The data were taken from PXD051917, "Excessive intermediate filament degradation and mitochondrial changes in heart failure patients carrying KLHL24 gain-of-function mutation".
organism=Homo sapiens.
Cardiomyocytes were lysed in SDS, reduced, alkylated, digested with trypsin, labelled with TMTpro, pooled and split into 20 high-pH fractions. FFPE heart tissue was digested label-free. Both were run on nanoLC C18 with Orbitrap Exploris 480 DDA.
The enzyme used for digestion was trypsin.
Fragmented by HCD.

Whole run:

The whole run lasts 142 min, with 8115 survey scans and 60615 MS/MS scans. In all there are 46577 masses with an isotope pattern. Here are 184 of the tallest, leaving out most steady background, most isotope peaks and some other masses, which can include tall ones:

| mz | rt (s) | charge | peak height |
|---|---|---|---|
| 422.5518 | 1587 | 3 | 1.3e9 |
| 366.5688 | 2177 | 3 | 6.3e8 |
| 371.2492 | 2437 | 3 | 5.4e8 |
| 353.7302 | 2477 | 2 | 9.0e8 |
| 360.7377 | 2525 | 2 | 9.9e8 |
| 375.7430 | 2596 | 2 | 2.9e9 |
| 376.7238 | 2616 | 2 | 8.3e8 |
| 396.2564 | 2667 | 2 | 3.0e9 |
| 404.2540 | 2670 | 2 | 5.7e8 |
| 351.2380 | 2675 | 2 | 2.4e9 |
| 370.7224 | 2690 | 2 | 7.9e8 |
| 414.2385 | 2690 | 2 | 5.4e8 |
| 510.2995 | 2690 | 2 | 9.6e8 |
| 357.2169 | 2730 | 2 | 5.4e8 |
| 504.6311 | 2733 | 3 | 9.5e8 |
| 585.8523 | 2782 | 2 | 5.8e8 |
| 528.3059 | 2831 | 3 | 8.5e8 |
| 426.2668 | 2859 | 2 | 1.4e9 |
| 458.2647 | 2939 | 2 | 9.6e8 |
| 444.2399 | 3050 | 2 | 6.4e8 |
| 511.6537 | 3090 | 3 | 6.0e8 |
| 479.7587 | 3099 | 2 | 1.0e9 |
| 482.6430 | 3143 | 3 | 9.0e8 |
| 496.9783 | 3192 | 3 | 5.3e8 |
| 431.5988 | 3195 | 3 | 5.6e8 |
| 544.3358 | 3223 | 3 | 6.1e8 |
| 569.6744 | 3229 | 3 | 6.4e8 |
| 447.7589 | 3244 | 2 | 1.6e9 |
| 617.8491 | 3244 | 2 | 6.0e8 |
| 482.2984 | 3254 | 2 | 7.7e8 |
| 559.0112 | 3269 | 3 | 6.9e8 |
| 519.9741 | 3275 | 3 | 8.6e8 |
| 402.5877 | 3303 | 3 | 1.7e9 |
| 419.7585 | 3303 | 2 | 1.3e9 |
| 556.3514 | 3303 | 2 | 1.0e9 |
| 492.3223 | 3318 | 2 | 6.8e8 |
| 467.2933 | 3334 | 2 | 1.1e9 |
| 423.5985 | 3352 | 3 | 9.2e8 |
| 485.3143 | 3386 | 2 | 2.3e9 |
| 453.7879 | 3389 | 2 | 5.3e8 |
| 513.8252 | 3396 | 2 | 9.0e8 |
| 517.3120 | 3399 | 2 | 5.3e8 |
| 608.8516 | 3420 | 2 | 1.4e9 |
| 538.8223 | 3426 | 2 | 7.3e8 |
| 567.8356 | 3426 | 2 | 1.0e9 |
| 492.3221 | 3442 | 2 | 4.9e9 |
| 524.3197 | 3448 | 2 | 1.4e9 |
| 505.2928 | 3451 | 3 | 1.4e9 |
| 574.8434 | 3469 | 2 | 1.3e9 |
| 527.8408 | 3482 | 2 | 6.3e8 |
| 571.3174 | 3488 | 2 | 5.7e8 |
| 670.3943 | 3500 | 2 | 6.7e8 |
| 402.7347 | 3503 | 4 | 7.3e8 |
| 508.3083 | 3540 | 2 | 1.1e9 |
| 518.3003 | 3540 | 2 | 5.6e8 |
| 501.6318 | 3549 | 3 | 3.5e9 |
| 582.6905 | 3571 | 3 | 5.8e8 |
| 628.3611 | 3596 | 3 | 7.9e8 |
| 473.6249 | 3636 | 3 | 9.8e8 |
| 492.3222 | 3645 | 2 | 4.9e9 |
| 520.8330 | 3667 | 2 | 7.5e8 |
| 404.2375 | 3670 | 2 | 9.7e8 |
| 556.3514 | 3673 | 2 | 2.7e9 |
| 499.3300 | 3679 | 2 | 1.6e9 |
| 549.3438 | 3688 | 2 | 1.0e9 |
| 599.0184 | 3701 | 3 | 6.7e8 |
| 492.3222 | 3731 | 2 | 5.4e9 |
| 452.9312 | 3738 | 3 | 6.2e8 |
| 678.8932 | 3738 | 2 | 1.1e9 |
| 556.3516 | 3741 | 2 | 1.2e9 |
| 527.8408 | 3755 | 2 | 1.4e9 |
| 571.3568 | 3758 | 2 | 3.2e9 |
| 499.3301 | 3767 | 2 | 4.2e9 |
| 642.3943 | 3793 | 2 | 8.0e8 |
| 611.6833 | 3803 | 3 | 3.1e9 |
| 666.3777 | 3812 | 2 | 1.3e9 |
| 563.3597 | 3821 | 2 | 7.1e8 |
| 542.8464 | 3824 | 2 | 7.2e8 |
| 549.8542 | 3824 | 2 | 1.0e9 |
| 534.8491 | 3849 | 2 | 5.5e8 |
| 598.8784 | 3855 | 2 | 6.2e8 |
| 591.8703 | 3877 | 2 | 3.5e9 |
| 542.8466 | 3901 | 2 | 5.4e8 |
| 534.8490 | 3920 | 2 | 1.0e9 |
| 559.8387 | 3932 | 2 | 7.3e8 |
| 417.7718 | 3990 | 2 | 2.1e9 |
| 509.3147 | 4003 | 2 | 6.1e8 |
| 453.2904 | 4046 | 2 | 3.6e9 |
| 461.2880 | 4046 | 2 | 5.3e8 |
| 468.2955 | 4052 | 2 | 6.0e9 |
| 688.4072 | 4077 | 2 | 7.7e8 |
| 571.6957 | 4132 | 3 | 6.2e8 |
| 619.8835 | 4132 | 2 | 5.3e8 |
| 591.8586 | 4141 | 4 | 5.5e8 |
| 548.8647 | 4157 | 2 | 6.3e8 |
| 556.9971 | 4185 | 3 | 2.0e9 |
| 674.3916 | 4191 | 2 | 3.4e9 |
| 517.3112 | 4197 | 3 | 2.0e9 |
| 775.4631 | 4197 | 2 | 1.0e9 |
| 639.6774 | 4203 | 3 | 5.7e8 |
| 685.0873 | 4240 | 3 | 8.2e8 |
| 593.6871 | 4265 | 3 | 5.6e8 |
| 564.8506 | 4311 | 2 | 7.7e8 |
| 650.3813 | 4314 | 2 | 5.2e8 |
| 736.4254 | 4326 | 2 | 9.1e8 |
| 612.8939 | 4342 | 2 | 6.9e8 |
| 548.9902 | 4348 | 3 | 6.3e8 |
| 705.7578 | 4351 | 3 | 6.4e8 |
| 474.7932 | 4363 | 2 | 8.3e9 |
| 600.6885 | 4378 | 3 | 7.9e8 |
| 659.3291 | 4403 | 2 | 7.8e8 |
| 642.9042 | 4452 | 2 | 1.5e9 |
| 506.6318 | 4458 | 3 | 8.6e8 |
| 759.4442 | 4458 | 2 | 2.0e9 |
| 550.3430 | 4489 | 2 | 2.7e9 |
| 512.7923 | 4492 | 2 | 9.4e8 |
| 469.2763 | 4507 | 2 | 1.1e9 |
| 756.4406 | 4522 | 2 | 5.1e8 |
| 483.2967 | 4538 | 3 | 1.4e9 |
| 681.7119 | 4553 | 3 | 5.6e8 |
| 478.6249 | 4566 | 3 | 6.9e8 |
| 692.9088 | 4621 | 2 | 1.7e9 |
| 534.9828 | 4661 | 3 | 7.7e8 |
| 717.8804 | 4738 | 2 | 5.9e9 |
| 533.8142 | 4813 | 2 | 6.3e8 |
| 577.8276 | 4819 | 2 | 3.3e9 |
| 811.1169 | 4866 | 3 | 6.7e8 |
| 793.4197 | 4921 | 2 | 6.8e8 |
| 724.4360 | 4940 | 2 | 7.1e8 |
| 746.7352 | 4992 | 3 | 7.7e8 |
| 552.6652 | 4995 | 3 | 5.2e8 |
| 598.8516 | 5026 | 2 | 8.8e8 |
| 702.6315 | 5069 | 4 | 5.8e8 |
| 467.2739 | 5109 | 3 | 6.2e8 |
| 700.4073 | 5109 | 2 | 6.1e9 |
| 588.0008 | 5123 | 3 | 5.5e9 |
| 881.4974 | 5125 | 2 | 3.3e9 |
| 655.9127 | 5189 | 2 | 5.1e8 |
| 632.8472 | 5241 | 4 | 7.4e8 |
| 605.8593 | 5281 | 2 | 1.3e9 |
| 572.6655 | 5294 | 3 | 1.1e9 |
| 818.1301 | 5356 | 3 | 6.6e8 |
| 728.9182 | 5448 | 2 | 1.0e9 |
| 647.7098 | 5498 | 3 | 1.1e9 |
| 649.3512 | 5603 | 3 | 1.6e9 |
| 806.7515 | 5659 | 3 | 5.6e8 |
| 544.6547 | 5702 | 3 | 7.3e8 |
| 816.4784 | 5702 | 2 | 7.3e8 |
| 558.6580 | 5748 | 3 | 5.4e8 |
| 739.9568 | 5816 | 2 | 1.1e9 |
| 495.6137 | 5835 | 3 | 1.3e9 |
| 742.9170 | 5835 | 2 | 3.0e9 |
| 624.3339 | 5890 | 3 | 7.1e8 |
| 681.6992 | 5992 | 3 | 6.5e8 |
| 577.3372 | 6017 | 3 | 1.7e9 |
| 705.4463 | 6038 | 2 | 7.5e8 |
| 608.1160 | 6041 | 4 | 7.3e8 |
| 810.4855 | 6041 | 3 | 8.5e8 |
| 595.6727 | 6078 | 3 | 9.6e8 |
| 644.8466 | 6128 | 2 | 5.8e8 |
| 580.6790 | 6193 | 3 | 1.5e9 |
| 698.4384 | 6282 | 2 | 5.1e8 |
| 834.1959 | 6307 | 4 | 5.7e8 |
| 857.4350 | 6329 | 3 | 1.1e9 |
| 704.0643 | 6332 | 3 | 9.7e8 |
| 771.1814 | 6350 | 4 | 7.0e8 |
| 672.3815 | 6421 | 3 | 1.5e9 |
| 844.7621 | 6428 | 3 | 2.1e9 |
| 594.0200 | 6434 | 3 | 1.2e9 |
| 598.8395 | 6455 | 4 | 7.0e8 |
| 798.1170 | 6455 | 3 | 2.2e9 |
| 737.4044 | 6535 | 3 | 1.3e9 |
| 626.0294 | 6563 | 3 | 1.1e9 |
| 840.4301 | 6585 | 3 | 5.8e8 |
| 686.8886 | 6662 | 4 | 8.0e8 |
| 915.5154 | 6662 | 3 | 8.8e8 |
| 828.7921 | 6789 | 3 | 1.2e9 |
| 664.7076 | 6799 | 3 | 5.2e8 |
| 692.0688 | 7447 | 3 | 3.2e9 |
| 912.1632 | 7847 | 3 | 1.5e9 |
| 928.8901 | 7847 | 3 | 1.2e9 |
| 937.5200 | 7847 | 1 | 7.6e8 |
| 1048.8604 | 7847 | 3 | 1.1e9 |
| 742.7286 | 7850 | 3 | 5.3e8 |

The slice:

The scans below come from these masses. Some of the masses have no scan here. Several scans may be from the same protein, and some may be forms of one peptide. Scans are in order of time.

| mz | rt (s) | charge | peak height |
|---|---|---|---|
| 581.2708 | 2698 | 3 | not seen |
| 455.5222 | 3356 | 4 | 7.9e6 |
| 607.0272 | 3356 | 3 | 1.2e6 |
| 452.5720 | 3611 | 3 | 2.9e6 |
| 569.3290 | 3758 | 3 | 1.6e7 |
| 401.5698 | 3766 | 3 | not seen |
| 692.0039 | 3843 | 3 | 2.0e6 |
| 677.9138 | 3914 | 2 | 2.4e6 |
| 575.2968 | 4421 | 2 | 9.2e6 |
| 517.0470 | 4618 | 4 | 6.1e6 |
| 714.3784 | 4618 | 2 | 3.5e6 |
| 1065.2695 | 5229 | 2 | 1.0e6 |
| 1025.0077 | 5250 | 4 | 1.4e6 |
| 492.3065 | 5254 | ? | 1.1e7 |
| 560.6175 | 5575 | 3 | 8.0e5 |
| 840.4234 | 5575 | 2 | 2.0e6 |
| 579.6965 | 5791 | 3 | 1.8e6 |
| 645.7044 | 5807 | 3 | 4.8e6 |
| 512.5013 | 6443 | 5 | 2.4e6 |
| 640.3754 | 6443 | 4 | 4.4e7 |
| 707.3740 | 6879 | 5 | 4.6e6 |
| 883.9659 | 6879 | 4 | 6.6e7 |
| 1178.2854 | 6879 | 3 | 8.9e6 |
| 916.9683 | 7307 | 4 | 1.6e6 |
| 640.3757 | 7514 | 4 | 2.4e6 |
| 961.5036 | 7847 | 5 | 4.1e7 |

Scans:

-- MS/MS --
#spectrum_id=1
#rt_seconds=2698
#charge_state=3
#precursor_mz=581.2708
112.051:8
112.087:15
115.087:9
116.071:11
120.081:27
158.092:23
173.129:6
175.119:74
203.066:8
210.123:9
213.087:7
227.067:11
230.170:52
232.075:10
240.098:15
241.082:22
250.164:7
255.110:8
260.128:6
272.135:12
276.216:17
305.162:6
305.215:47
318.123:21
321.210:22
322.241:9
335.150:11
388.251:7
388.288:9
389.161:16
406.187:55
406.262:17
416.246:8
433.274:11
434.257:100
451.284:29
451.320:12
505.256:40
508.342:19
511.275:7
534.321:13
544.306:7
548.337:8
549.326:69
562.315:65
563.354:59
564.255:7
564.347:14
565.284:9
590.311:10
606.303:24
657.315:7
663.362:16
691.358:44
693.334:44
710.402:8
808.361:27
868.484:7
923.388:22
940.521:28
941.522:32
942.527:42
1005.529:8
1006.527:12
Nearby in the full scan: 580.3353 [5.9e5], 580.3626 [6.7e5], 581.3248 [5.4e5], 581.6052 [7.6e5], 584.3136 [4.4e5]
Explained peaks:
175.119 → y1 +R
335.150 → y2 +C(cam)
406.187 → y3 +A
505.256 → y4 +V
606.303 → y5 +T
693.334 → y6 +S
808.361 → y7 +D
923.388 → y8 +D
434.257 → b1 +(tmtpro)-E
562.315 → b2 +Q
691.358 → b3 +E
158.092 → y1-NH3
318.123 → y2-NH3
389.161 → y3-NH3
544.306 → b2-H2O
406.262 → a1
534.321 → a2
663.362 → a3
203.066 → DS internal
232.075 → AC(cam) internal
112.087 → immonium R-NH3
305.215 → tag ion
Putative peptide: (tmtpro)-EQEQDDSTVAC(cam)R
Assignment confidence: 0.99
Close rivals: none close

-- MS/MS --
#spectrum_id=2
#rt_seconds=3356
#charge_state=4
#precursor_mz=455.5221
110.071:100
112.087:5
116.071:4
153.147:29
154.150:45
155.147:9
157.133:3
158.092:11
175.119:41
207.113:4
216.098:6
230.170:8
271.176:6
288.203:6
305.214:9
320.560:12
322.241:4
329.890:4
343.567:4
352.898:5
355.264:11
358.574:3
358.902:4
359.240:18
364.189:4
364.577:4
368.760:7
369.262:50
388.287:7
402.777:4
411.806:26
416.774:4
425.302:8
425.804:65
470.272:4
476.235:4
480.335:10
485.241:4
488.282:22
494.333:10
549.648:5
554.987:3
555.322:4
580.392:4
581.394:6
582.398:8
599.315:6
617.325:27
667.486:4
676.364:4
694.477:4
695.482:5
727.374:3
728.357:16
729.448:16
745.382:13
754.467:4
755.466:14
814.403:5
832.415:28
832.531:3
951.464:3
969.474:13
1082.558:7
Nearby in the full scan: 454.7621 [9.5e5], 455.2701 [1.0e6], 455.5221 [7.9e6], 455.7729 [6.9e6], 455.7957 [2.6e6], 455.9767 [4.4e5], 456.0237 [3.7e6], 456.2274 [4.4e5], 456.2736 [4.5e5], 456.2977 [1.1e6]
Explained peaks:
175.119 → y1 +R
288.203 → y2 +L
359.240 → y3 +A
488.282 → y4 +E
617.325 → y5 +E
745.382 → y6 +Q
832.415 → y7 +S
969.474 → y8 +H
485.241 → y8^2
1082.558 → y9 +I
369.262 → b1^2 +(tmtpro)-K(tmtpro)
425.804 → b2^2 +I
494.333 → b3^2 +H
329.890 → b3^3
358.902 → b4^3 +S
158.092 → y1-NH3
271.176 → y2-NH3
470.272 → y4-H2O
599.315 → y5-H2O
727.374 → y6-H2O
728.357 → y6-NH3
364.189 → y6-H2O^2
814.403 → y7-H2O
951.464 → y8-H2O
476.235 → y8-H2O^2
216.098 → SQ internal
110.071 → immonium H
112.087 → immonium R-NH3
305.214 → tag ion
Putative peptide: (tmtpro)-K(tmtpro)IHSQEEALR
Assignment confidence: 0.99
Close rivals: none close

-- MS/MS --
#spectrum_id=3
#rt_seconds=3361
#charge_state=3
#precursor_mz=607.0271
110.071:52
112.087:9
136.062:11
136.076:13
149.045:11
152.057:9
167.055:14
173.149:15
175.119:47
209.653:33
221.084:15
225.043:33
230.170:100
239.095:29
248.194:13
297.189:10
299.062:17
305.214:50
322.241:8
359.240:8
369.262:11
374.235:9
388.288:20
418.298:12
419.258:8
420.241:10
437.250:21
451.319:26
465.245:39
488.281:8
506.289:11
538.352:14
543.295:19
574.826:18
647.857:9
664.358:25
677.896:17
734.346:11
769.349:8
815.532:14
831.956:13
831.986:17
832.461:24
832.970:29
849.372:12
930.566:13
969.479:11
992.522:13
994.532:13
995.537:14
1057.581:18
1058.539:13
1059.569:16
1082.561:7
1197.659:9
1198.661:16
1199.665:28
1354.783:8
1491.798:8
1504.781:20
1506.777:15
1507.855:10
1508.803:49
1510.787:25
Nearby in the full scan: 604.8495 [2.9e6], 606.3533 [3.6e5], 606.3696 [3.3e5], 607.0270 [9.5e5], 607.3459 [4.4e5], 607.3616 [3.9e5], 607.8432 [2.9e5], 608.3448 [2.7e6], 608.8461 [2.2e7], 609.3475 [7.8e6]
Same neutral mass as scan 2, in a different charge state and at about the same time. Shared peaks include that scan's b1^2, y1, y3, y4, y8 and y9.
Explained peaks:
175.119 → y1 +R
359.240 → y3 +AL
488.281 → y4 +E
969.479 → y8
1082.561 → y9 +I
369.262 → b1^2 +(tmtpro)-K(tmtpro)
110.071 → immonium H
112.087 → immonium R-NH3
305.214 → tag ion
Putative peptide: (tmtpro)-K(tmtpro)IHSQEEALR
Assignment confidence: 0.90
Close rivals: none close

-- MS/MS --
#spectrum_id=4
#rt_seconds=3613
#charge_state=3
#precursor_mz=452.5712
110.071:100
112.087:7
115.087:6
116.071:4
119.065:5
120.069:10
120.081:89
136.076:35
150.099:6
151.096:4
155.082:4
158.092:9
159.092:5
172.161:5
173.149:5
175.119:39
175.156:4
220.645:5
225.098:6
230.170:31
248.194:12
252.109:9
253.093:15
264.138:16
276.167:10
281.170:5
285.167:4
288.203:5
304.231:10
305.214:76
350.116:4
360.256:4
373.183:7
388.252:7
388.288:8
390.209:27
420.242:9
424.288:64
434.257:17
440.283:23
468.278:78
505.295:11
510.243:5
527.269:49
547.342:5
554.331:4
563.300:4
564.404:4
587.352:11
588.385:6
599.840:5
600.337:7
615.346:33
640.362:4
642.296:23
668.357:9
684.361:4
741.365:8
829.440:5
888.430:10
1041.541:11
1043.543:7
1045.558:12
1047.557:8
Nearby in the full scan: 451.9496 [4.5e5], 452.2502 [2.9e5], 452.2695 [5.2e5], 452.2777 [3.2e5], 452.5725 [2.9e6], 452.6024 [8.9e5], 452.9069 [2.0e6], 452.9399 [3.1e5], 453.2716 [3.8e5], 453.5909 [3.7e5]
Explained peaks:
175.119 → y1 +R
276.167 → y2 +T
390.209 → y3 +N
527.269 → y4 +H
264.138 → y4^2
642.296 → y5 +D
741.365 → y6 +V
888.430 → y7 +F
468.278 → b1 +(tmtpro)-Y
615.346 → b2 +F
829.440 → b4 +VD
158.092 → y1-NH3
373.183 → y3-NH3
510.243 → y4-NH3
440.283 → a1
587.352 → a2
225.098 → DH-CO internal
252.109 → HN internal
253.093 → DH internal
110.071 → immonium H
112.087 → immonium R-NH3
120.081 → immonium F
136.076 → immonium Y
305.214 → tag ion
Putative peptide: (tmtpro)-YFVDHNTR
Assignment confidence: 0.99
Close rivals: none close

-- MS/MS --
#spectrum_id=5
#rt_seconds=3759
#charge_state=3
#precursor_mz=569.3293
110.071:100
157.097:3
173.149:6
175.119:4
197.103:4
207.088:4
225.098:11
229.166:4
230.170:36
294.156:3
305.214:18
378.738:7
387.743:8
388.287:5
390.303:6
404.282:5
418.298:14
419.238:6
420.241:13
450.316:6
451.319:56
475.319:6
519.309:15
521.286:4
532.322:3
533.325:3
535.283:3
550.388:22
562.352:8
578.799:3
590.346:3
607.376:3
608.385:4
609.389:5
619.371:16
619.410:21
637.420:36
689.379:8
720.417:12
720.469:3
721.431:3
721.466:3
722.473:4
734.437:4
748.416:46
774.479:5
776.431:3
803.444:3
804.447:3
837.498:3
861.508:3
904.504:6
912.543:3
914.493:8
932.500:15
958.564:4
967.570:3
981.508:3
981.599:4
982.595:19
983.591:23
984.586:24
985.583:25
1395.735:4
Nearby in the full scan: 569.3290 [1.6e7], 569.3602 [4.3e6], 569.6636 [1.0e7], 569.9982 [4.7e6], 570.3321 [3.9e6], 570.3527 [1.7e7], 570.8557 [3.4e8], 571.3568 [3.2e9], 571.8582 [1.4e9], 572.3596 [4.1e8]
Explained peaks:
451.319 → y1 +K(tmtpro)
550.388 → y2 +V
637.420 → y3 +S
774.479 → y4 +H
387.743 → y4^2
861.508 → y5 +S
958.564 → y6 +P
418.298 → b1 +(tmtpro)-L
475.319 → b2 +G
562.352 → b3 +S
619.371 → b4 +G
748.416 → b5 +E
932.500 → b7 +PS
535.283 → b8^2 +H
578.799 → b9^2 +S
619.410 → y3-H2O
378.738 → y4-H2O^2
914.493 → b7-H2O
390.303 → a1
720.417 → a5
904.504 → a7
197.103 → SH-CO internal
207.088 → SH-H2O internal
225.098 → SH internal
110.071 → immonium H
305.214 → tag ion
Putative peptide: (tmtpro)-LGSGEPSHSVK(tmtpro)
Assignment confidence: 0.99
Close rivals: none close

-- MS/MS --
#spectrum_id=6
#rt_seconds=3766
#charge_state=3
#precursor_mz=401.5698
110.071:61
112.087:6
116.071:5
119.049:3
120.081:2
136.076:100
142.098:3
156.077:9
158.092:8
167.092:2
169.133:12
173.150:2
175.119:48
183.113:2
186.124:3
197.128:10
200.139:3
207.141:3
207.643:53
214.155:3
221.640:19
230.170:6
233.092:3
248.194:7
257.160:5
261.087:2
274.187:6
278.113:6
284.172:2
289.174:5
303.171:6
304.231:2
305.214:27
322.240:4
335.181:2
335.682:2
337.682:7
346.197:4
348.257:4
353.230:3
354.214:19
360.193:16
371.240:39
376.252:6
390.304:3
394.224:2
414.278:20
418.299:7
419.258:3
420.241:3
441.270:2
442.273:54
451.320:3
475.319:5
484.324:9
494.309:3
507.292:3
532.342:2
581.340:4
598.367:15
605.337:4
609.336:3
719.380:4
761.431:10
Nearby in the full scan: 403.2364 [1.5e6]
Explained peaks:
175.119 → y1 +R
274.187 → y2 +V
371.240 → y3 +P
186.124 → y3^2
484.324 → y4 +I
598.367 → y5 +N
761.431 → y6 +Y
442.273 → b1 +(tmtpro)-H
221.640 → b1^2
605.337 → b2 +Y
303.171 → b2^2
719.380 → b3 +N
360.193 → b3^2
158.092 → y1-NH3
257.160 → y2-NH3
353.230 → y3-H2O
354.214 → y3-NH3
581.340 → y5-NH3
414.278 → a1
169.133 → PV-CO internal
197.128 → PV internal
278.113 → YN internal
110.071 → immonium H
112.087 → immonium R-NH3
136.076 → immonium Y
305.214 → tag ion
Putative peptide: (tmtpro)-HYNIPVR
Assignment confidence: 0.99
Close rivals: none close

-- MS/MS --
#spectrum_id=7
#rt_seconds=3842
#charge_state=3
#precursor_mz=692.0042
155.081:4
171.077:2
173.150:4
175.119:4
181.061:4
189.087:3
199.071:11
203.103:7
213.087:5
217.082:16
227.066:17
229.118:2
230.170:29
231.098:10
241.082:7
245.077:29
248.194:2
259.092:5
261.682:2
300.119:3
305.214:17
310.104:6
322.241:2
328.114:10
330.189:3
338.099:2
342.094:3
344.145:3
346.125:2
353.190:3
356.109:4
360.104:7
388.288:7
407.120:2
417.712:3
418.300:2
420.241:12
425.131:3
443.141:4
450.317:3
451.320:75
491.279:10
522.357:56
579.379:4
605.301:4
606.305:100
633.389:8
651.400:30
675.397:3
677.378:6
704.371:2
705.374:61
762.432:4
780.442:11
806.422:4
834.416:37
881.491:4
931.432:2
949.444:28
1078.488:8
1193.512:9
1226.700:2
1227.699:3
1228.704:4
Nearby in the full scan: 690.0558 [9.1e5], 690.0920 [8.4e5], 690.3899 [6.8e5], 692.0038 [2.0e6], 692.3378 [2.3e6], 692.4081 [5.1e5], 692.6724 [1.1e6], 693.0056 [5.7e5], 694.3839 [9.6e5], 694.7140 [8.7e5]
Explained peaks:
451.320 → y1 +K(tmtpro)
522.357 → y2 +A
261.682 → y2^2
651.400 → y3 +E
780.442 → y4 +E
881.491 → y5 +T
420.241 → b1 +(tmtpro)-D
491.279 → b2 +A
606.305 → b3 +D
705.374 → b4 +V
834.416 → b5 +E
949.444 → b6 +D
1078.488 → b7 +E
1193.512 → b8 +D
633.389 → y3-H2O
762.432 → y4-H2O
931.432 → b6-H2O
677.378 → a4
806.422 → a5
189.087 → DT-CO internal
199.071 → DT-H2O internal
203.103 → TE-CO internal
213.087 → TE-H2O internal
217.082 → DT internal
227.066 → ED-H2O internal
229.118 → VE internal
231.098 → TE internal
241.082 → EE-H2O internal
245.077 → ED internal
259.092 → EE internal
328.114 → EDT-H2O internal
342.094 → DED-H2O internal
344.145 → DVE internal
346.125 → EDT internal
360.104 → DED internal
305.214 → tag ion
Putative peptide: (tmtpro)-DADVEDEDTEEAK(tmtpro)
Assignment confidence: 0.99
Close rivals: none close

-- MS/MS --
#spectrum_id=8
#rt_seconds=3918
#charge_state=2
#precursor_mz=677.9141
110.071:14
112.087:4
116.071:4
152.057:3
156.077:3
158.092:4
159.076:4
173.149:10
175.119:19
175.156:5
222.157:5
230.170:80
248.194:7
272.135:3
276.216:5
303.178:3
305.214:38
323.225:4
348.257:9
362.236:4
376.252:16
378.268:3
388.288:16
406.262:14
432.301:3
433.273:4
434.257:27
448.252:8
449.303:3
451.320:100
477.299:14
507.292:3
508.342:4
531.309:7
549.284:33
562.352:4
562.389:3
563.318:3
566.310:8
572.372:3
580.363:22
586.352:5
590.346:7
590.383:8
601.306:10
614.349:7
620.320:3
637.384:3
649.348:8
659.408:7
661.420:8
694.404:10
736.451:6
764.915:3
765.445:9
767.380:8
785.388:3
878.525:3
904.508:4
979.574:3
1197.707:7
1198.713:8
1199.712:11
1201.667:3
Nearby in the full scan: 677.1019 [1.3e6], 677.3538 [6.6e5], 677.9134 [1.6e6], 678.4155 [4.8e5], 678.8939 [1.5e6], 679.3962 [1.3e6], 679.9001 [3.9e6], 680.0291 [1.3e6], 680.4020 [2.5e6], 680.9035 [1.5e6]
Explained peaks:
451.320 → y1 +K(tmtpro)
580.363 → y2 +E
637.384 → y3 +G
694.404 → y4 +G
765.445 → y5 +A
878.525 → y6 +I
979.574 → y7 +T
376.252 → b1 +(tmtpro)-A
477.299 → b2 +T
590.383 → b3 +I
661.420 → b4 +A
904.508 → b7 +GGE
562.352 → y2-H2O
572.372 → b3-H2O
348.257 → a1
449.303 → a2
562.389 → a3
305.214 → tag ion
Putative peptide: (tmtpro)-ATIAGGEK(tmtpro)
Assignment confidence: 0.99
Close rivals: none close

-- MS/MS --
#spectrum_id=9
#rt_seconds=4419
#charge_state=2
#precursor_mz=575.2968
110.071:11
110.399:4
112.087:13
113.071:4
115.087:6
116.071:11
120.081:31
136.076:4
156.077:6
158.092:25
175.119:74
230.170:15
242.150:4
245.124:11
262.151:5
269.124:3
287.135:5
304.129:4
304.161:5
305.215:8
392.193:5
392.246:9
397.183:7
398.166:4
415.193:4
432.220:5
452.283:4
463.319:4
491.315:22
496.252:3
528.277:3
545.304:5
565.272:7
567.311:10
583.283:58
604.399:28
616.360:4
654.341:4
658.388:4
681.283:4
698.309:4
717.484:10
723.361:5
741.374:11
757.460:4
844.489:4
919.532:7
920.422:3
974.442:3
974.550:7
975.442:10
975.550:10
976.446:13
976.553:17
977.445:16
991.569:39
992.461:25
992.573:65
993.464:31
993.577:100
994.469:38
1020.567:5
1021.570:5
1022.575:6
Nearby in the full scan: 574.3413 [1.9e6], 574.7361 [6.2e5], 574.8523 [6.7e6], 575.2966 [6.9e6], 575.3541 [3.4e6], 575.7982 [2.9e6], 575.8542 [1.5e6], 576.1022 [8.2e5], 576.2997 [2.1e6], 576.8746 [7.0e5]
Explained peaks:
175.119 → y1 +R
262.151 → y2 +S
496.252 → y4 +SF
583.283 → y5 +S
698.309 → y6 +D
452.283 → b1 +(tmtpro)-F
567.311 → b2 +D
654.341 → b3 +S
741.374 → b4 +S
158.092 → y1-NH3
245.124 → y2-NH3
392.193 → y3-NH3
565.272 → y5-H2O
681.283 → y6-NH3
723.361 → b4-H2O
112.087 → immonium R-NH3
120.081 → immonium F
305.215 → tag ion
Putative peptide: (tmtpro)-FDSSFSR
Assignment confidence: 0.99
Close rivals: none close

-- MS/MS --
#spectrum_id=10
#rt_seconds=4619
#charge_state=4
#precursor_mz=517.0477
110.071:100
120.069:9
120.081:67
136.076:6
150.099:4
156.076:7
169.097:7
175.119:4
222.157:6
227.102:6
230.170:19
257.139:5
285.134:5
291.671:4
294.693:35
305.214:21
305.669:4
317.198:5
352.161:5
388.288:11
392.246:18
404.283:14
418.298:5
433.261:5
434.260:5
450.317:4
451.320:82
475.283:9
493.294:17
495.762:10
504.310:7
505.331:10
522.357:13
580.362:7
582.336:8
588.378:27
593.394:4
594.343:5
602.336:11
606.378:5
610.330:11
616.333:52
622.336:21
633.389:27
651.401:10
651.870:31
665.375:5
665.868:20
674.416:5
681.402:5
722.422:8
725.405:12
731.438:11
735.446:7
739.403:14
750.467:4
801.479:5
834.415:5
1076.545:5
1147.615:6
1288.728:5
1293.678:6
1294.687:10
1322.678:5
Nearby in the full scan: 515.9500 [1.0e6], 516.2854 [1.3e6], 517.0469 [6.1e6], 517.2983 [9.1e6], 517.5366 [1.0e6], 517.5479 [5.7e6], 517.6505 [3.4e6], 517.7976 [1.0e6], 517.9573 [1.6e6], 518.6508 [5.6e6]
Explained peaks:
451.320 → y1 +K(tmtpro)
588.378 → y2 +H
294.693 → y2^2
735.446 → y3 +F
722.422 → y9^2
392.246 → b1 +(tmtpro)-S
493.294 → b2 +T
622.336 → b3 +E
834.415 → b5 +PD
495.762 → b6^2 +R
616.333 → b8^2 +LQ
665.868 → b9^2 +V
739.403 → b10^2 +F
475.283 → b2-H2O
594.343 → a3
227.102 → EP internal
257.139 → FH-CO internal
285.134 → FH internal
610.330 → PDRLQ internal
110.071 → immonium H
120.081 → immonium F
305.214 → tag ion
Putative peptide: (tmtpro)-STEPDRLQVFHK(tmtpro)
Assignment confidence: 0.99
Close rivals: none close

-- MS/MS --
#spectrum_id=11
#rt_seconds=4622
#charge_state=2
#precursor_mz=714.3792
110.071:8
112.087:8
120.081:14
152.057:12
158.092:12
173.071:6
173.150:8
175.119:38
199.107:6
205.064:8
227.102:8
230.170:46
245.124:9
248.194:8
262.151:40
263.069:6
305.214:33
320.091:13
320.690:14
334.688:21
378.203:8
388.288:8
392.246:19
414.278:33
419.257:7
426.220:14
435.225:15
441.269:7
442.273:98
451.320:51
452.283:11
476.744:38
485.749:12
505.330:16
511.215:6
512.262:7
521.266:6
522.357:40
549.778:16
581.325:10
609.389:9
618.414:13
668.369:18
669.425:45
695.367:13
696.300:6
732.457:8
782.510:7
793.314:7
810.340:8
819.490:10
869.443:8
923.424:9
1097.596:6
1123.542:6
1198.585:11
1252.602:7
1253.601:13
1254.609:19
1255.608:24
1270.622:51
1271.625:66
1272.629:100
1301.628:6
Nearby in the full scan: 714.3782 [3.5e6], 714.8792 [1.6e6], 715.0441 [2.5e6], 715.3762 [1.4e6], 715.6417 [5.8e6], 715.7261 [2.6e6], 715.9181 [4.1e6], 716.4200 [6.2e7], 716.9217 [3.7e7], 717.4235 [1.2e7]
Explained peaks:
175.119 → y1 +R
262.151 → y2 +S
696.300 → y6
810.340 → y7 +N
923.424 → y8 +I
392.246 → b1 +(tmtpro)-S
505.330 → b2 +I
618.414 → b3 +I
732.457 → b4 +N
819.490 → b5 +S
158.092 → y1-NH3
245.124 → y2-NH3
793.314 → y7-NH3
112.087 → immonium R-NH3
305.214 → tag ion
Putative peptide: (tmtpro)-SIINSMSESR
Assignment confidence: 0.99
Close rivals: none close
Probable second peptide in the scan: (tmtpro)-HPESNTAGM(ox)DIFAK(tmtpro) [z=3] - y1 451.320, y2 522.357, b3 668.369, y3 669.425, y4 782.510, b5 869.443

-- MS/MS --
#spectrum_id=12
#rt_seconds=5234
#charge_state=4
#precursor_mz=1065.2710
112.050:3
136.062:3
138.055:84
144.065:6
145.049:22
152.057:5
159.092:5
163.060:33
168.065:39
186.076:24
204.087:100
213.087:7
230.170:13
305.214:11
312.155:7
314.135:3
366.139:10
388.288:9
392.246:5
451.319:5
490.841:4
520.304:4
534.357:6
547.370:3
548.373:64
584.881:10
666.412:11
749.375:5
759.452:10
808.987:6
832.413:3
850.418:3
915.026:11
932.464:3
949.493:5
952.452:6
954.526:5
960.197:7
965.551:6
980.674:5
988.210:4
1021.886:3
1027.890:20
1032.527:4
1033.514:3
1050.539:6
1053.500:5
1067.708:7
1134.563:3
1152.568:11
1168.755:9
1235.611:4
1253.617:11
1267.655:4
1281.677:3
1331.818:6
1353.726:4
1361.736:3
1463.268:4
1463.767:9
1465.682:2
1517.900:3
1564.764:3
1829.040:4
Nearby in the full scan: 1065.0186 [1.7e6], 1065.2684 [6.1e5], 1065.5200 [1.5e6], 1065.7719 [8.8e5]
Explained peaks:
451.319 → y1 +K(tmtpro)
548.373 → y2 +P
980.674 → y3 +K(tmtpro)
490.841 → y3^2
1067.708 → y4 +S
534.357 → y4^2
1168.755 → y5 +T
584.881 → y5^2
1331.818 → y6 +Y
666.412 → y6^2
1517.900 → y7 +W
759.452 → y7^2
808.987 → y8^2 +V
1829.040 → y10 +PD
915.026 → y10^2
965.551 → y11^2 +T
392.246 → b1 +(tmtpro)-S
520.304 → b2 +Q
749.375 → b4 +ND
850.418 → b5 +T
949.493 → b6 +V
1050.539 → b7 +T
832.413 → b5-H2O
932.464 → b6-NH3
1032.527 → b7-H2O
1033.514 → b7-NH3
138.055 → HexNAc fragment
144.065 → HexNAc fragment
168.065 → HexNAc-2H2O
186.076 → HexNAc-H2O
204.087 → HexNAc
366.139 → HexHexNAc
960.197 → Y0^3
1027.890 → Y1^3
213.087 → PD internal
312.155 → PDV internal
314.135 → TPD internal
159.092 → immonium W
305.214 → tag ion
Putative peptide: (tmtpro)-SQN(HexNAc2Hex6)DTVTPDVWYTSK(tmtpro)PK(tmtpro) picked at isotope +1
Assignment confidence: 0.90
Close rivals: none close

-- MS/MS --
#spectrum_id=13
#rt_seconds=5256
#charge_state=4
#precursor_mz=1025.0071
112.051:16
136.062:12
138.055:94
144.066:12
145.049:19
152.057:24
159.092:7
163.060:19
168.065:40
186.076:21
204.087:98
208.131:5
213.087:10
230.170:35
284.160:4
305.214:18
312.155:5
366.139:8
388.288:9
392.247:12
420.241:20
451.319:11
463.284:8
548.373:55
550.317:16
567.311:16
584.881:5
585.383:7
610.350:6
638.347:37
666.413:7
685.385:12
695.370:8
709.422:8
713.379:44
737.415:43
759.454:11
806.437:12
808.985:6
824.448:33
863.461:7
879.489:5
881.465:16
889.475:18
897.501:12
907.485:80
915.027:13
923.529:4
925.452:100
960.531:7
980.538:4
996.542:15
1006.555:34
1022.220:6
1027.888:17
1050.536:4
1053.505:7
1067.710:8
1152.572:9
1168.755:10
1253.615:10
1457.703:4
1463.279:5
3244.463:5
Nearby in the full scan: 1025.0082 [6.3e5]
Explained peaks: no assignments
Putative peptide: no confident match

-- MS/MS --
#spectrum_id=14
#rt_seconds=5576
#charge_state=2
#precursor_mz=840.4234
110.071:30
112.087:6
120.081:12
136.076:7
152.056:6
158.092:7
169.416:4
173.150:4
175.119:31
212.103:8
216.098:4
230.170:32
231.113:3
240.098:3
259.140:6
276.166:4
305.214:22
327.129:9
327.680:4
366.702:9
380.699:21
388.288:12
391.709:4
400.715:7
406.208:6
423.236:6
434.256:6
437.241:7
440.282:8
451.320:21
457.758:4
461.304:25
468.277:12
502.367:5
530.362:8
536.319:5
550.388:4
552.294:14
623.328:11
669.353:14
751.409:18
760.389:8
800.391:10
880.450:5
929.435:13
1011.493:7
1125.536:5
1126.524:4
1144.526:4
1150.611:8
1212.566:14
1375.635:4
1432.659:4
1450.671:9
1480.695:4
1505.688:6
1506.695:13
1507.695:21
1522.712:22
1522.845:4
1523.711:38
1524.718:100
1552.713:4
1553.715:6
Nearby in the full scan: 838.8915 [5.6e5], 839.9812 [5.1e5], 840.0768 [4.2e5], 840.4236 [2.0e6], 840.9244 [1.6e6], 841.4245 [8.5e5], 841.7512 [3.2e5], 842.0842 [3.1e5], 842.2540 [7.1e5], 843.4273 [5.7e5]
Explained peaks:
175.119 → y1 +R
276.166 → y2 +T
423.236 → y3 +F
536.319 → y4 +L
751.409 → y6 +QS
880.450 → y7 +E
1011.493 → y8 +M
1125.536 → y9 +N
1212.566 → y10 +S
468.277 → b1 +(tmtpro)-Y
669.353 → b3 +SN
800.391 → b4 +M
929.435 → b5 +E
1144.526 → b7 +QS
158.092 → y1-NH3
259.140 → y2-NH3
406.208 → y3-NH3
1126.524 → b7-H2O
440.282 → a1
112.087 → immonium R-NH3
120.081 → immonium F
136.076 → immonium Y
305.214 → tag ion
Putative peptide: (tmtpro)-YSNMEQSLFTR
Assignment confidence: 0.99
Close rivals: none close

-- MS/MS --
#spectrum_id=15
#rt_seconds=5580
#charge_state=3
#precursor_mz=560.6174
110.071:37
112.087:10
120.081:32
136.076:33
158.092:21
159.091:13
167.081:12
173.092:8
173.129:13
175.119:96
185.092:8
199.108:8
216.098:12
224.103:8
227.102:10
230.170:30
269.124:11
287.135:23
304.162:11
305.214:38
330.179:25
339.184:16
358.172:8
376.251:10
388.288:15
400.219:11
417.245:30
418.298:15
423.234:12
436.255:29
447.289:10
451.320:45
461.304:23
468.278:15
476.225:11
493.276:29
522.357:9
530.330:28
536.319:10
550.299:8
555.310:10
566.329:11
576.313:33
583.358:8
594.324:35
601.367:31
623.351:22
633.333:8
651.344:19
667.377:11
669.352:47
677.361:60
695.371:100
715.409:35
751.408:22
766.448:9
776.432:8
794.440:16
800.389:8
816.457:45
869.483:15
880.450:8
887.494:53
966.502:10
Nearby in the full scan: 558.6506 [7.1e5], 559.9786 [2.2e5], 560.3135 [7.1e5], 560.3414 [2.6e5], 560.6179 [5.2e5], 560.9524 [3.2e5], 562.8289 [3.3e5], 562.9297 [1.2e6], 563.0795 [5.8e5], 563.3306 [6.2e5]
Same neutral mass as scan 14, at another charge and at about the same time. Shared peaks include scan 14's b1, b3, b4, y1, y3, y4, y6 and y7.
Explained peaks:
175.119 → y1 +R
423.234 → y3 +FT
536.319 → y4 +L
623.351 → y5 +S
751.408 → y6 +Q
880.450 → y7 +E
468.278 → b1 +(tmtpro)-Y
555.310 → b2 +S
669.352 → b3 +N
800.389 → b4 +M
158.092 → y1-NH3
651.344 → b3-H2O
112.087 → immonium R-NH3
120.081 → immonium F
136.076 → immonium Y
305.214 → tag ion
Putative peptide: (tmtpro)-YSNMEQSLFTR
Assignment confidence: 0.99
Close rivals: none close
Probable second peptide in the scan: (tmtpro)-MGTTVATNALLER [z=3] - y2 304.162, y3 417.245, b2 493.276, y4 530.330, b3 594.324, y5 601.367, b4 695.371, y6 715.409, b5 794.440, y7 816.457, y8 887.494

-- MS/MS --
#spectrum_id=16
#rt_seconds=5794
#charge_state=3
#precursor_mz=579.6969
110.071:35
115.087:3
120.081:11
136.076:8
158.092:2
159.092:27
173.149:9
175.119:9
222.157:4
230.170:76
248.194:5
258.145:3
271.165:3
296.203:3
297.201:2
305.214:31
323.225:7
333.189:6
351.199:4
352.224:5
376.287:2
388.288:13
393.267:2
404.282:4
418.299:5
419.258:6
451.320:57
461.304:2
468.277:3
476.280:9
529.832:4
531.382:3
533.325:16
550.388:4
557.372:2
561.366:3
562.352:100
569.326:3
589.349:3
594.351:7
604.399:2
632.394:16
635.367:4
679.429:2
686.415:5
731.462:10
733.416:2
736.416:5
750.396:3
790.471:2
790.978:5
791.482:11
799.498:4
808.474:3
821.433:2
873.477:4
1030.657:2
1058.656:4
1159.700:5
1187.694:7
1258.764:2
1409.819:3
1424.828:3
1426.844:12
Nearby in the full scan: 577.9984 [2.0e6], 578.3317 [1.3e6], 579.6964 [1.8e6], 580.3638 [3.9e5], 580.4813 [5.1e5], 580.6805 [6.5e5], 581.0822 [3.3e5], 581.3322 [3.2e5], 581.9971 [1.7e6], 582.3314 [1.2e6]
Explained peaks:
451.320 → y1 +K(tmtpro)
550.388 → y2 +V
679.429 → y3 +E
808.474 → y4 +E
352.224 → b3^2 +(tmtpro)-RIE
1058.656 → b6 +LLE
529.832 → b6^2
1187.694 → b7 +E
594.351 → b7^2
1258.764 → y8-H2O
557.372 → b2-NH3
686.415 → b3-NH3
799.498 → b4-NH3
635.367 → b8-NH3^2
1030.657 → a6
1159.700 → a7
305.214 → tag ion
Putative peptide: (tmtpro)-RIELLEEVK(tmtpro)
Assignment confidence: 0.98
Close rivals: none close

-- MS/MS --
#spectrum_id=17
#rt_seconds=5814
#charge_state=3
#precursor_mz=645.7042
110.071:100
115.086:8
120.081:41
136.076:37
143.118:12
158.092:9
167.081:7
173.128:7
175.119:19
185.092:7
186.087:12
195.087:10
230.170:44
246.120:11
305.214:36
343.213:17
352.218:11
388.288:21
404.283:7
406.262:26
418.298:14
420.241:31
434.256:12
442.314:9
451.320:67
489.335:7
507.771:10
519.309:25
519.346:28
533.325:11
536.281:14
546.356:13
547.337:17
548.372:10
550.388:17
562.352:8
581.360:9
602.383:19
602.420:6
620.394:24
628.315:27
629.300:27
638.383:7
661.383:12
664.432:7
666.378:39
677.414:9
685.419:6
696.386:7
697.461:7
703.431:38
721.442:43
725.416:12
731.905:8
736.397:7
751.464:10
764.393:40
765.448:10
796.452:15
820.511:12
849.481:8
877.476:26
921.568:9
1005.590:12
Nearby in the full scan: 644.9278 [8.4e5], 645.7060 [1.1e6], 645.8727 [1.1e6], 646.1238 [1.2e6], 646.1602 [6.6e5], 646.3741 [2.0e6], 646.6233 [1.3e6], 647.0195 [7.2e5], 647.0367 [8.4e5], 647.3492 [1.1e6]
Explained peaks:
451.320 → y1 +K(tmtpro)
550.388 → y2 +V
664.432 → y3 +N
751.464 → y4 +S
921.568 → y6 +GL
666.378 → y10^2
420.241 → b1 +(tmtpro)-D
533.325 → b2 +L
661.383 → b4 +AG
764.393 → b5 +C
877.476 → b6 +I
507.771 → b7^2 +H
536.281 → b8^2 +G
736.397 → a5
849.481 → a6
110.071 → immonium H
305.214 → tag ion
Putative peptide: (tmtpro)-DLAGCIHGLSNVK(tmtpro)
Assignment confidence: 0.99
Close rivals: none close

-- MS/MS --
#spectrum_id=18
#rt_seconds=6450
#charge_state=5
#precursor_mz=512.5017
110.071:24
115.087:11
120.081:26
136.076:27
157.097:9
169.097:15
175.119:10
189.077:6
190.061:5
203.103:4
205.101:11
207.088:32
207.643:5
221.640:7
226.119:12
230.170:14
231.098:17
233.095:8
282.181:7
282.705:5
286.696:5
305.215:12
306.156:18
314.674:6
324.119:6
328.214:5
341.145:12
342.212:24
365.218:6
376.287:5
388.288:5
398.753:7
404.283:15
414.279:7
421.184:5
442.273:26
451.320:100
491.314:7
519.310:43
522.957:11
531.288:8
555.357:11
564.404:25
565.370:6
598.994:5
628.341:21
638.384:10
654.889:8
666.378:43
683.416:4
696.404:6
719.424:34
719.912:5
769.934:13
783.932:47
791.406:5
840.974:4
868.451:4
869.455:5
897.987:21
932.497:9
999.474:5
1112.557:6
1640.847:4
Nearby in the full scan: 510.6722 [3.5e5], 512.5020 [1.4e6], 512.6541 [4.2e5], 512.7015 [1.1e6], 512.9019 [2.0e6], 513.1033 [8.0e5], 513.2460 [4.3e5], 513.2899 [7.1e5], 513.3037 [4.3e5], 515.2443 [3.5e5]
Explained peaks:
451.320 → y1 +K(tmtpro)
564.404 → y2 +I
282.705 → y2^2
442.273 → b1 +(tmtpro)-H
221.640 → b1^2
555.357 → b2 +L
683.416 → b3 +Q
342.212 → b3^2
398.753 → b4^2 +L
654.889 → b9^2
783.932 → b11^2 +EE
522.957 → b11^3
897.987 → b13^2 +LD
598.994 → b13^3
932.497 → b14-H2O^2
414.279 → a1
110.071 → immonium H
305.215 → tag ion
Putative peptide: (tmtpro)-HLQLAIRGDEELDSLIK(tmtpro)
Assignment confidence: 0.99
Close rivals: none close

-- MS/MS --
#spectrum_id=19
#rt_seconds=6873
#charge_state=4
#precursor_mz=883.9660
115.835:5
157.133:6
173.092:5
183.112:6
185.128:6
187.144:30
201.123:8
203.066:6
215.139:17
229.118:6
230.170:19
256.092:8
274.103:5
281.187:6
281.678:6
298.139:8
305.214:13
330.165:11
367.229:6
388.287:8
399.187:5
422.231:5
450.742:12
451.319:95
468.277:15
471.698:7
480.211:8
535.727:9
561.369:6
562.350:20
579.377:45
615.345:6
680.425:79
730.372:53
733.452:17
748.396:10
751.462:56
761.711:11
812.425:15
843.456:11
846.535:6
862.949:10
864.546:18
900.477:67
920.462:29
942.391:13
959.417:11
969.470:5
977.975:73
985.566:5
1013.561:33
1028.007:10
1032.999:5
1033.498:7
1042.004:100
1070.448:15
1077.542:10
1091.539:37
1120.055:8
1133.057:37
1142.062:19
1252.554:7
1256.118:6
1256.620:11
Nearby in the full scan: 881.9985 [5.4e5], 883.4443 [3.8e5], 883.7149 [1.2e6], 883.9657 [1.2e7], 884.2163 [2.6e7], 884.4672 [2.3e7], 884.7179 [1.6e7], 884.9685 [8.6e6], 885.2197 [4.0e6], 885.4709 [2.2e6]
Explained peaks:
451.319 → y1 +K(tmtpro)
579.377 → y2 +Q
680.425 → y3 +T
751.462 → y4 +A
864.546 → y5 +L
468.277 → b1 +(tmtpro)-Y
615.345 → b2 +F
730.372 → b3 +D
843.456 → b4 +L
900.477 → b5 +G
1013.561 → b6 +L
748.396 → b10^2
812.425 → b11^2 +Q
862.949 → b12^2 +T
920.462 → b13^2 +D
977.975 → b14^2 +D
1042.004 → b15^2 +Q
1091.539 → b16^2 +V
1142.062 → b17^2 +T
1256.118 → b19^2 +ID
561.369 → y2-H2O
562.350 → y2-NH3
281.678 → y2-NH3^2
733.452 → y4-H2O
367.229 → y4-H2O^2
846.535 → y5-H2O
969.470 → b14-NH3^2
1032.999 → b15-H2O^2
1033.498 → b15-NH3^2
1133.057 → b17-H2O^2
985.566 → a6
157.133 → AL-CO internal
173.092 → AT internal
183.112 → VT-H2O internal
185.128 → AL internal
187.144 → TI-CO internal
201.123 → VT internal
203.066 → DS internal
215.139 → TI internal
229.118 → DL internal
256.092 → DSA-H2O internal
274.103 → DSA internal
330.165 → TID internal
305.214 → tag ion
1256.620 → b19^2 M+1
Putative peptide: (tmtpro)-YFDLGLPNRDQTDDQVTIDSALATQK(tmtpro)
Assignment confidence: 0.99
Close rivals: none close

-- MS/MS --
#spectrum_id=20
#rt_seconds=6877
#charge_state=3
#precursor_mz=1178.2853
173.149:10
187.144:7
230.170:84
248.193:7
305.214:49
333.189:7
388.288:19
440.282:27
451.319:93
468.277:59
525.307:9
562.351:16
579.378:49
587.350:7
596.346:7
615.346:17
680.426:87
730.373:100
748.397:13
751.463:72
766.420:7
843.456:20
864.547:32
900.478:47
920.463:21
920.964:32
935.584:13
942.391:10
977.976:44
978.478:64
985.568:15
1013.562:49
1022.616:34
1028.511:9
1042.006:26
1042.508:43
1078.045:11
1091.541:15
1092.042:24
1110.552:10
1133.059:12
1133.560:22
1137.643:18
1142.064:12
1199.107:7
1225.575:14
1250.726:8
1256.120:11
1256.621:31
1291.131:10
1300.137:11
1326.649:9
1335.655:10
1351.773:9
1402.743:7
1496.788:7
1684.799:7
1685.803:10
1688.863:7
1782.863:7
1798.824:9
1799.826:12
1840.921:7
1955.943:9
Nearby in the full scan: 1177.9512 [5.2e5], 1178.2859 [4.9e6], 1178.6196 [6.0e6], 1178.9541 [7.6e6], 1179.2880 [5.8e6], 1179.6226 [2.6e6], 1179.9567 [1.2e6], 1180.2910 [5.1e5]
The same neutral mass as scan 19, at another charge and at about the same time. The peaks in common include that scan's b16^2, b17^2, b19^2, y1, y2, y3, y4 and y5.
Explained peaks:
451.319 → y1 +K(tmtpro)
579.378 → y2 +Q
680.426 → y3 +T
751.463 → y4 +A
864.547 → y5 +L
935.584 → y6 +A
1022.616 → y7 +S
1137.643 → y8 +D
1250.726 → y9 +I
1351.773 → y10 +T
468.277 → b1 +(tmtpro)-Y
615.346 → b2 +F
730.373 → b3 +D
843.456 → b4 +L
900.478 → b5 +G
1013.562 → b6 +L
748.397 → b10^2
920.463 → b13^2 +QTD
977.976 → b14^2 +D
1042.006 → b15^2 +Q
1091.541 → b16^2 +V
1142.064 → b17^2 +T
1256.120 → b19^2 +ID
562.351 → y2-NH3
1133.059 → b17-H2O^2
1133.560 → b17-NH3^2
1291.131 → b20-NH3^2
1326.649 → b21-NH3^2
440.282 → a1
587.350 → a2
985.568 → a6
305.214 → tag ion
920.964 → b13^2 M+1
978.478 → b14^2 M+1
1042.508 → b15^2 M+1
1092.042 → b16^2 M+1
1256.621 → b19^2 M+1
Putative peptide: (tmtpro)-YFDLGLPNRDQTDDQVTIDSALATQK(tmtpro)
Assignment confidence: 0.99
Close rivals: none close

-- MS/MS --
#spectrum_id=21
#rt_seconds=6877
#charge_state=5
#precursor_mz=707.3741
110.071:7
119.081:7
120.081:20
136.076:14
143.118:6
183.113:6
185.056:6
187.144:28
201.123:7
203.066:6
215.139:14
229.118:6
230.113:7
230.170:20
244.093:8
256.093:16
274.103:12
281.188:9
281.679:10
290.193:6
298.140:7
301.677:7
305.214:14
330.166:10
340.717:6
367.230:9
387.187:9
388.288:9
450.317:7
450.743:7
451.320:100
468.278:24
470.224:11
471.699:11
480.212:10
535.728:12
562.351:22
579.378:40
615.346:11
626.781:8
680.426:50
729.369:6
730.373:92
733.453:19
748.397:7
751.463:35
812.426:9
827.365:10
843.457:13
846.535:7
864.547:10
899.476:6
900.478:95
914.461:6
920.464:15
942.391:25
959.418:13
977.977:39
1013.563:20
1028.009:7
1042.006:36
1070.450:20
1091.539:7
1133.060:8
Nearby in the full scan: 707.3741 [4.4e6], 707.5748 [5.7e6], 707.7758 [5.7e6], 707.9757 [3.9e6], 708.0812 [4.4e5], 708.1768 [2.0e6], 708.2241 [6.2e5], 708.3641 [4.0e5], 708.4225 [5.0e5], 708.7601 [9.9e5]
The same neutral mass as scan 20, at another charge and at about the same time. Shared peaks include scan 20's b14^2, b15^2, b16^2, y1, y2, y3, y4 and y5.
Explained peaks:
451.320 → y1 +K(tmtpro)
579.378 → y2 +Q
290.193 → y2^2
680.426 → y3 +T
340.717 → y3^2
751.463 → y4 +A
864.547 → y5 +L
468.278 → b1 +(tmtpro)-Y
615.346 → b2 +F
730.373 → b3 +D
843.457 → b4 +L
900.478 → b5 +G
1013.563 → b6 +L
748.397 → b10^2
812.426 → b11^2 +Q
920.464 → b13^2 +TD
977.977 → b14^2 +D
1042.006 → b15^2 +Q
1091.539 → b16^2 +V
562.351 → y2-NH3
281.679 → y2-NH3^2
733.453 → y4-H2O
367.230 → y4-H2O^2
846.535 → y5-H2O
1133.060 → b17-H2O^2
183.113 → VT-H2O internal
185.056 → DS-H2O internal
187.144 → TI-CO internal
201.123 → VT internal
203.066 → DS internal
215.139 → TI internal
229.118 → DL internal
230.113 → QT internal
244.093 → DQ internal
256.093 → DSA-H2O internal
274.103 → DSA internal
330.166 → TID internal
387.187 → IDSA internal
120.081 → immonium F
136.076 → immonium Y
305.214 → tag ion
Putative peptide: (tmtpro)-YFDLGLPNRDQTDDQVTIDSALATQK(tmtpro)
Assignment confidence: 0.99
Close rivals: none close

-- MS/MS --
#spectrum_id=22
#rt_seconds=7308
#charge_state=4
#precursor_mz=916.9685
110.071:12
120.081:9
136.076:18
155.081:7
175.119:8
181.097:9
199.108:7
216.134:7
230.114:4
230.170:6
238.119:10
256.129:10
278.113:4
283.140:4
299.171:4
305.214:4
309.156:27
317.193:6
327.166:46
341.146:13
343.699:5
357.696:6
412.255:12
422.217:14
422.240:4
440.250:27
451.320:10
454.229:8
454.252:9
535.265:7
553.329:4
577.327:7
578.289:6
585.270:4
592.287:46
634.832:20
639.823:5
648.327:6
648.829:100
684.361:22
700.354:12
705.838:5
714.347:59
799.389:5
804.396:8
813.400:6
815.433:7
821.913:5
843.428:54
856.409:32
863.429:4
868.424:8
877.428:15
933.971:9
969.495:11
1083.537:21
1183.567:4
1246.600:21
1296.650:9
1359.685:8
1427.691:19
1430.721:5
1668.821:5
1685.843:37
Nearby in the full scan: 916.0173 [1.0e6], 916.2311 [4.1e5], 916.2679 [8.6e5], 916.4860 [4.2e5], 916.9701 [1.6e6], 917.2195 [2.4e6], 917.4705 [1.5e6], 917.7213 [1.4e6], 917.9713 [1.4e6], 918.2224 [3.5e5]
Explained peaks:
175.119 → y1 +R
317.193 → y3 +AA
454.252 → y4 +H
684.361 → y6 +MV
799.389 → y7 +D
856.409 → y8 +G
969.495 → y9 +I
1083.537 → y10 +N
1246.600 → y11 +Y
1359.685 → y12 +L
1430.721 → y13 +A
1685.843 → y16 +PGT
577.327 → b3 +(tmtpro)-GQS
357.696 → b4^2 +H
843.428 → b5 +E
422.217 → b5^2
535.265 → b7^2 +PE
1183.567 → b8 +N
592.287 → b8^2
1296.650 → b9 +L
648.829 → b9^2
1427.691 → b10 +M
714.347 → b10^2
813.400 → b12^2 +PT
877.428 → b13^2 +Q
933.971 → b14^2 +I
1668.821 → y16-NH3
639.823 → b9-H2O^2
705.838 → b10-NH3^2
804.396 → b12-H2O^2
868.424 → b13-H2O^2
815.433 → a5
155.081 → PG internal
181.097 → PT-H2O internal
199.108 → PT internal
230.114 → TQ internal
238.119 → PGT-H2O internal
256.129 → PGT internal
278.113 → YN internal
309.156 → PTQ-H2O internal
327.166 → PTQ internal
341.146 → PEN internal
440.250 → PTQI internal
454.229 → PENL internal
585.270 → PENLM internal
110.071 → immonium H
136.076 → immonium Y
305.214 → tag ion
Putative peptide: (tmtpro)-GQSHEPENLMPTQIIPGTALYNIGDMVHAAR
Assignment confidence: 0.99
Close rivals: none close

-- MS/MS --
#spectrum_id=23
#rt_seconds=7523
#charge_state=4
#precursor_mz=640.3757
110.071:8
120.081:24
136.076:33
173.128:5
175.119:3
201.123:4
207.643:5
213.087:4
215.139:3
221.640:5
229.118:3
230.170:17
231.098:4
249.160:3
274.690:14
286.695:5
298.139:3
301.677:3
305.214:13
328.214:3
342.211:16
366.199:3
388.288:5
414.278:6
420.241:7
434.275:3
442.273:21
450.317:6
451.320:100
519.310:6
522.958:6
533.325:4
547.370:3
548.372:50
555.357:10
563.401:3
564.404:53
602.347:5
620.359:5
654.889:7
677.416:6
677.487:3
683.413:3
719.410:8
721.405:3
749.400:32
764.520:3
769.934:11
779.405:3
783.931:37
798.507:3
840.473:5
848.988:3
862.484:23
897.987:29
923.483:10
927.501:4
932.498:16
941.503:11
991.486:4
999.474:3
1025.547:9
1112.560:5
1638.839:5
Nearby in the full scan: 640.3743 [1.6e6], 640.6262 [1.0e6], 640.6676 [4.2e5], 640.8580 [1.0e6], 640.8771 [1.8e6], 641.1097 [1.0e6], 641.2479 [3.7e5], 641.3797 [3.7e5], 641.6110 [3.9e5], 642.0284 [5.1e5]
The same neutral mass as scan 18, in a different charge state, but 18 min later. Recurring here: that scan's b3, b3^2, b9^2, b11^2, b11^3, b13^2, y1 and y2.
Explained peaks:
451.320 → y1 +K(tmtpro)
564.404 → y2 +I
677.487 → y3 +L
764.520 → y4 +S
442.273 → b1 +(tmtpro)-H
221.640 → b1^2
555.357 → b2 +L
683.413 → b3 +Q
342.211 → b3^2
434.275 → b5^2 +LA
654.889 → b9^2
719.410 → b10^2 +E
783.931 → b11^2 +E
522.958 → b11^3
840.473 → b12^2 +L
897.987 → b13^2 +D
941.503 → b14^2 +S
932.498 → b14-H2O^2
414.278 → a1
173.128 → SL-CO internal
201.123 → SL internal
229.118 → LD internal
110.071 → immonium H
305.214 → tag ion
Putative peptide: (tmtpro)-HLQLAIRGDEELDSLIK(tmtpro)
Assignment confidence: 0.99
Close rivals: none close
Probable second peptide in the scan: (tmtpro)-DVTELYLDGNQFTLVPK(tmtpro) [z=4] - b2 519.310, y2 548.372, b3 620.359, b4 749.400, b5 862.484, b6 1025.547

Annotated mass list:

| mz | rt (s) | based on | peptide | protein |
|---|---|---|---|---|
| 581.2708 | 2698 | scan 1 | (tmtpro)-EQEQDDSTVAC(cam)R | KDM3B |
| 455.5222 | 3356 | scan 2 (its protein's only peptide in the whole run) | (tmtpro)-K(tmtpro)IHSQEEALR | PDXK (rests on one peptide) |
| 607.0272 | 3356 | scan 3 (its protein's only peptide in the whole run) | (tmtpro)-K(tmtpro)IHSQEEALR | PDXK (rests on one peptide) |
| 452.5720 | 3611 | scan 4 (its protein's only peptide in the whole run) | (tmtpro)-YFVDHNTR | WWP1 (or a close relative) (rests on one peptide) |
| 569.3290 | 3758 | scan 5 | (tmtpro)-LGSGEPSHSVK(tmtpro) | ATE1 |
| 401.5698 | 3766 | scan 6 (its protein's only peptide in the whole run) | (tmtpro)-HYNIPVR | OTULIN (rests on one peptide) |
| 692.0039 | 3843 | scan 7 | (tmtpro)-DADVEDEDTEEAK(tmtpro) | AQR |
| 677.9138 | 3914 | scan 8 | (tmtpro)-ATIAGGEK(tmtpro) | H2AZ2 |
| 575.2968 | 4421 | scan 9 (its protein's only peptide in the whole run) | (tmtpro)-FDSSFSR | ZNF22 (rests on one peptide) |
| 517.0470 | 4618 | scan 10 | (tmtpro)-STEPDRLQVFHK(tmtpro) | ATE1 |
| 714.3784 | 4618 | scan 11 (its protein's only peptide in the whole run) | (tmtpro)-SIINSMSESR | IFT22 (rests on one peptide) |
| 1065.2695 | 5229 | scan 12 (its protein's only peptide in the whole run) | (tmtpro)-SQN(HexNAc2Hex6)DTVTPDVWYTSK(tmtpro)PK(tmtpro) picked at isotope +1 | FUCA2 (rests on one peptide) |
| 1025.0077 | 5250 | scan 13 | not assigned | - |
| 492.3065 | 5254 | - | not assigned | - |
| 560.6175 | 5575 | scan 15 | (tmtpro)-YSNMEQSLFTR | AQR |
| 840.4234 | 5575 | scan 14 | (tmtpro)-YSNMEQSLFTR | AQR |
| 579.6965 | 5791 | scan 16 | (tmtpro)-RIELLEEVK(tmtpro) | AQR |
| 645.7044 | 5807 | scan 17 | (tmtpro)-DLAGCIHGLSNVK(tmtpro) | IDH2 |
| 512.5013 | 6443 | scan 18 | (tmtpro)-HLQLAIRGDEELDSLIK(tmtpro) | H2AZ2 (or a close relative) |
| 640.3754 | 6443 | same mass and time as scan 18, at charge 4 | (tmtpro)-HLQLAIRGDEELDSLIK(tmtpro) | H2AZ2 (or a close relative) |
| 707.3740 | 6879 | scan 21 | (tmtpro)-YFDLGLPNRDQTDDQVTIDSALATQK(tmtpro) | IDH2 |
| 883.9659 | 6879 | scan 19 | (tmtpro)-YFDLGLPNRDQTDDQVTIDSALATQK(tmtpro) | IDH2 |
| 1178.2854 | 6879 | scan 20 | (tmtpro)-YFDLGLPNRDQTDDQVTIDSALATQK(tmtpro) | IDH2 |
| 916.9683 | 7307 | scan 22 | (tmtpro)-GQSHEPENLMPTQIIPGTALYNIGDMVHAAR | KDM3B |
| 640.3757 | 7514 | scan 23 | (tmtpro)-HLQLAIRGDEELDSLIK(tmtpro) | H2AZ2 (or a close relative) |
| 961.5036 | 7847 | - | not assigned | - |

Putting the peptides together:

- Scans 1 and 22: 2 peptides of Lysine-specific demethylase 3B (KDM3B, Q7LBC6). These scans cover residues 927-938 and 1085-1115 of its 1761 residues.
- Scans 5 and 10: 2 peptides of Arginyl-tRNA--protein transferase 1 (ATE1, O95260). These scans cover residues 177-187 and 465-476 of its 518 residues.
- Scans 7, 14, 15 and 16: 3 peptides of RNA helicase aquarius (AQR, O60306). These scans cover residues 763-775, 905-913 and 1112-1122 of its 1485 residues.
- Scans 8, 18 and 23: 2 peptides of Isoform 2 of Histone H2A.V (H2AZ2, Q71UI9-2). These scans cover residues 86-110 of its 114 residues. 1 of the peptides could also come from a close relative.
- Scans 17, 19, 20 and 21: 2 peptides of Isocitrate dehydrogenase [NADP], mitochondrial (IDH2, P48735). These scans cover residues 81-106 and 414-426 of its 452 residues.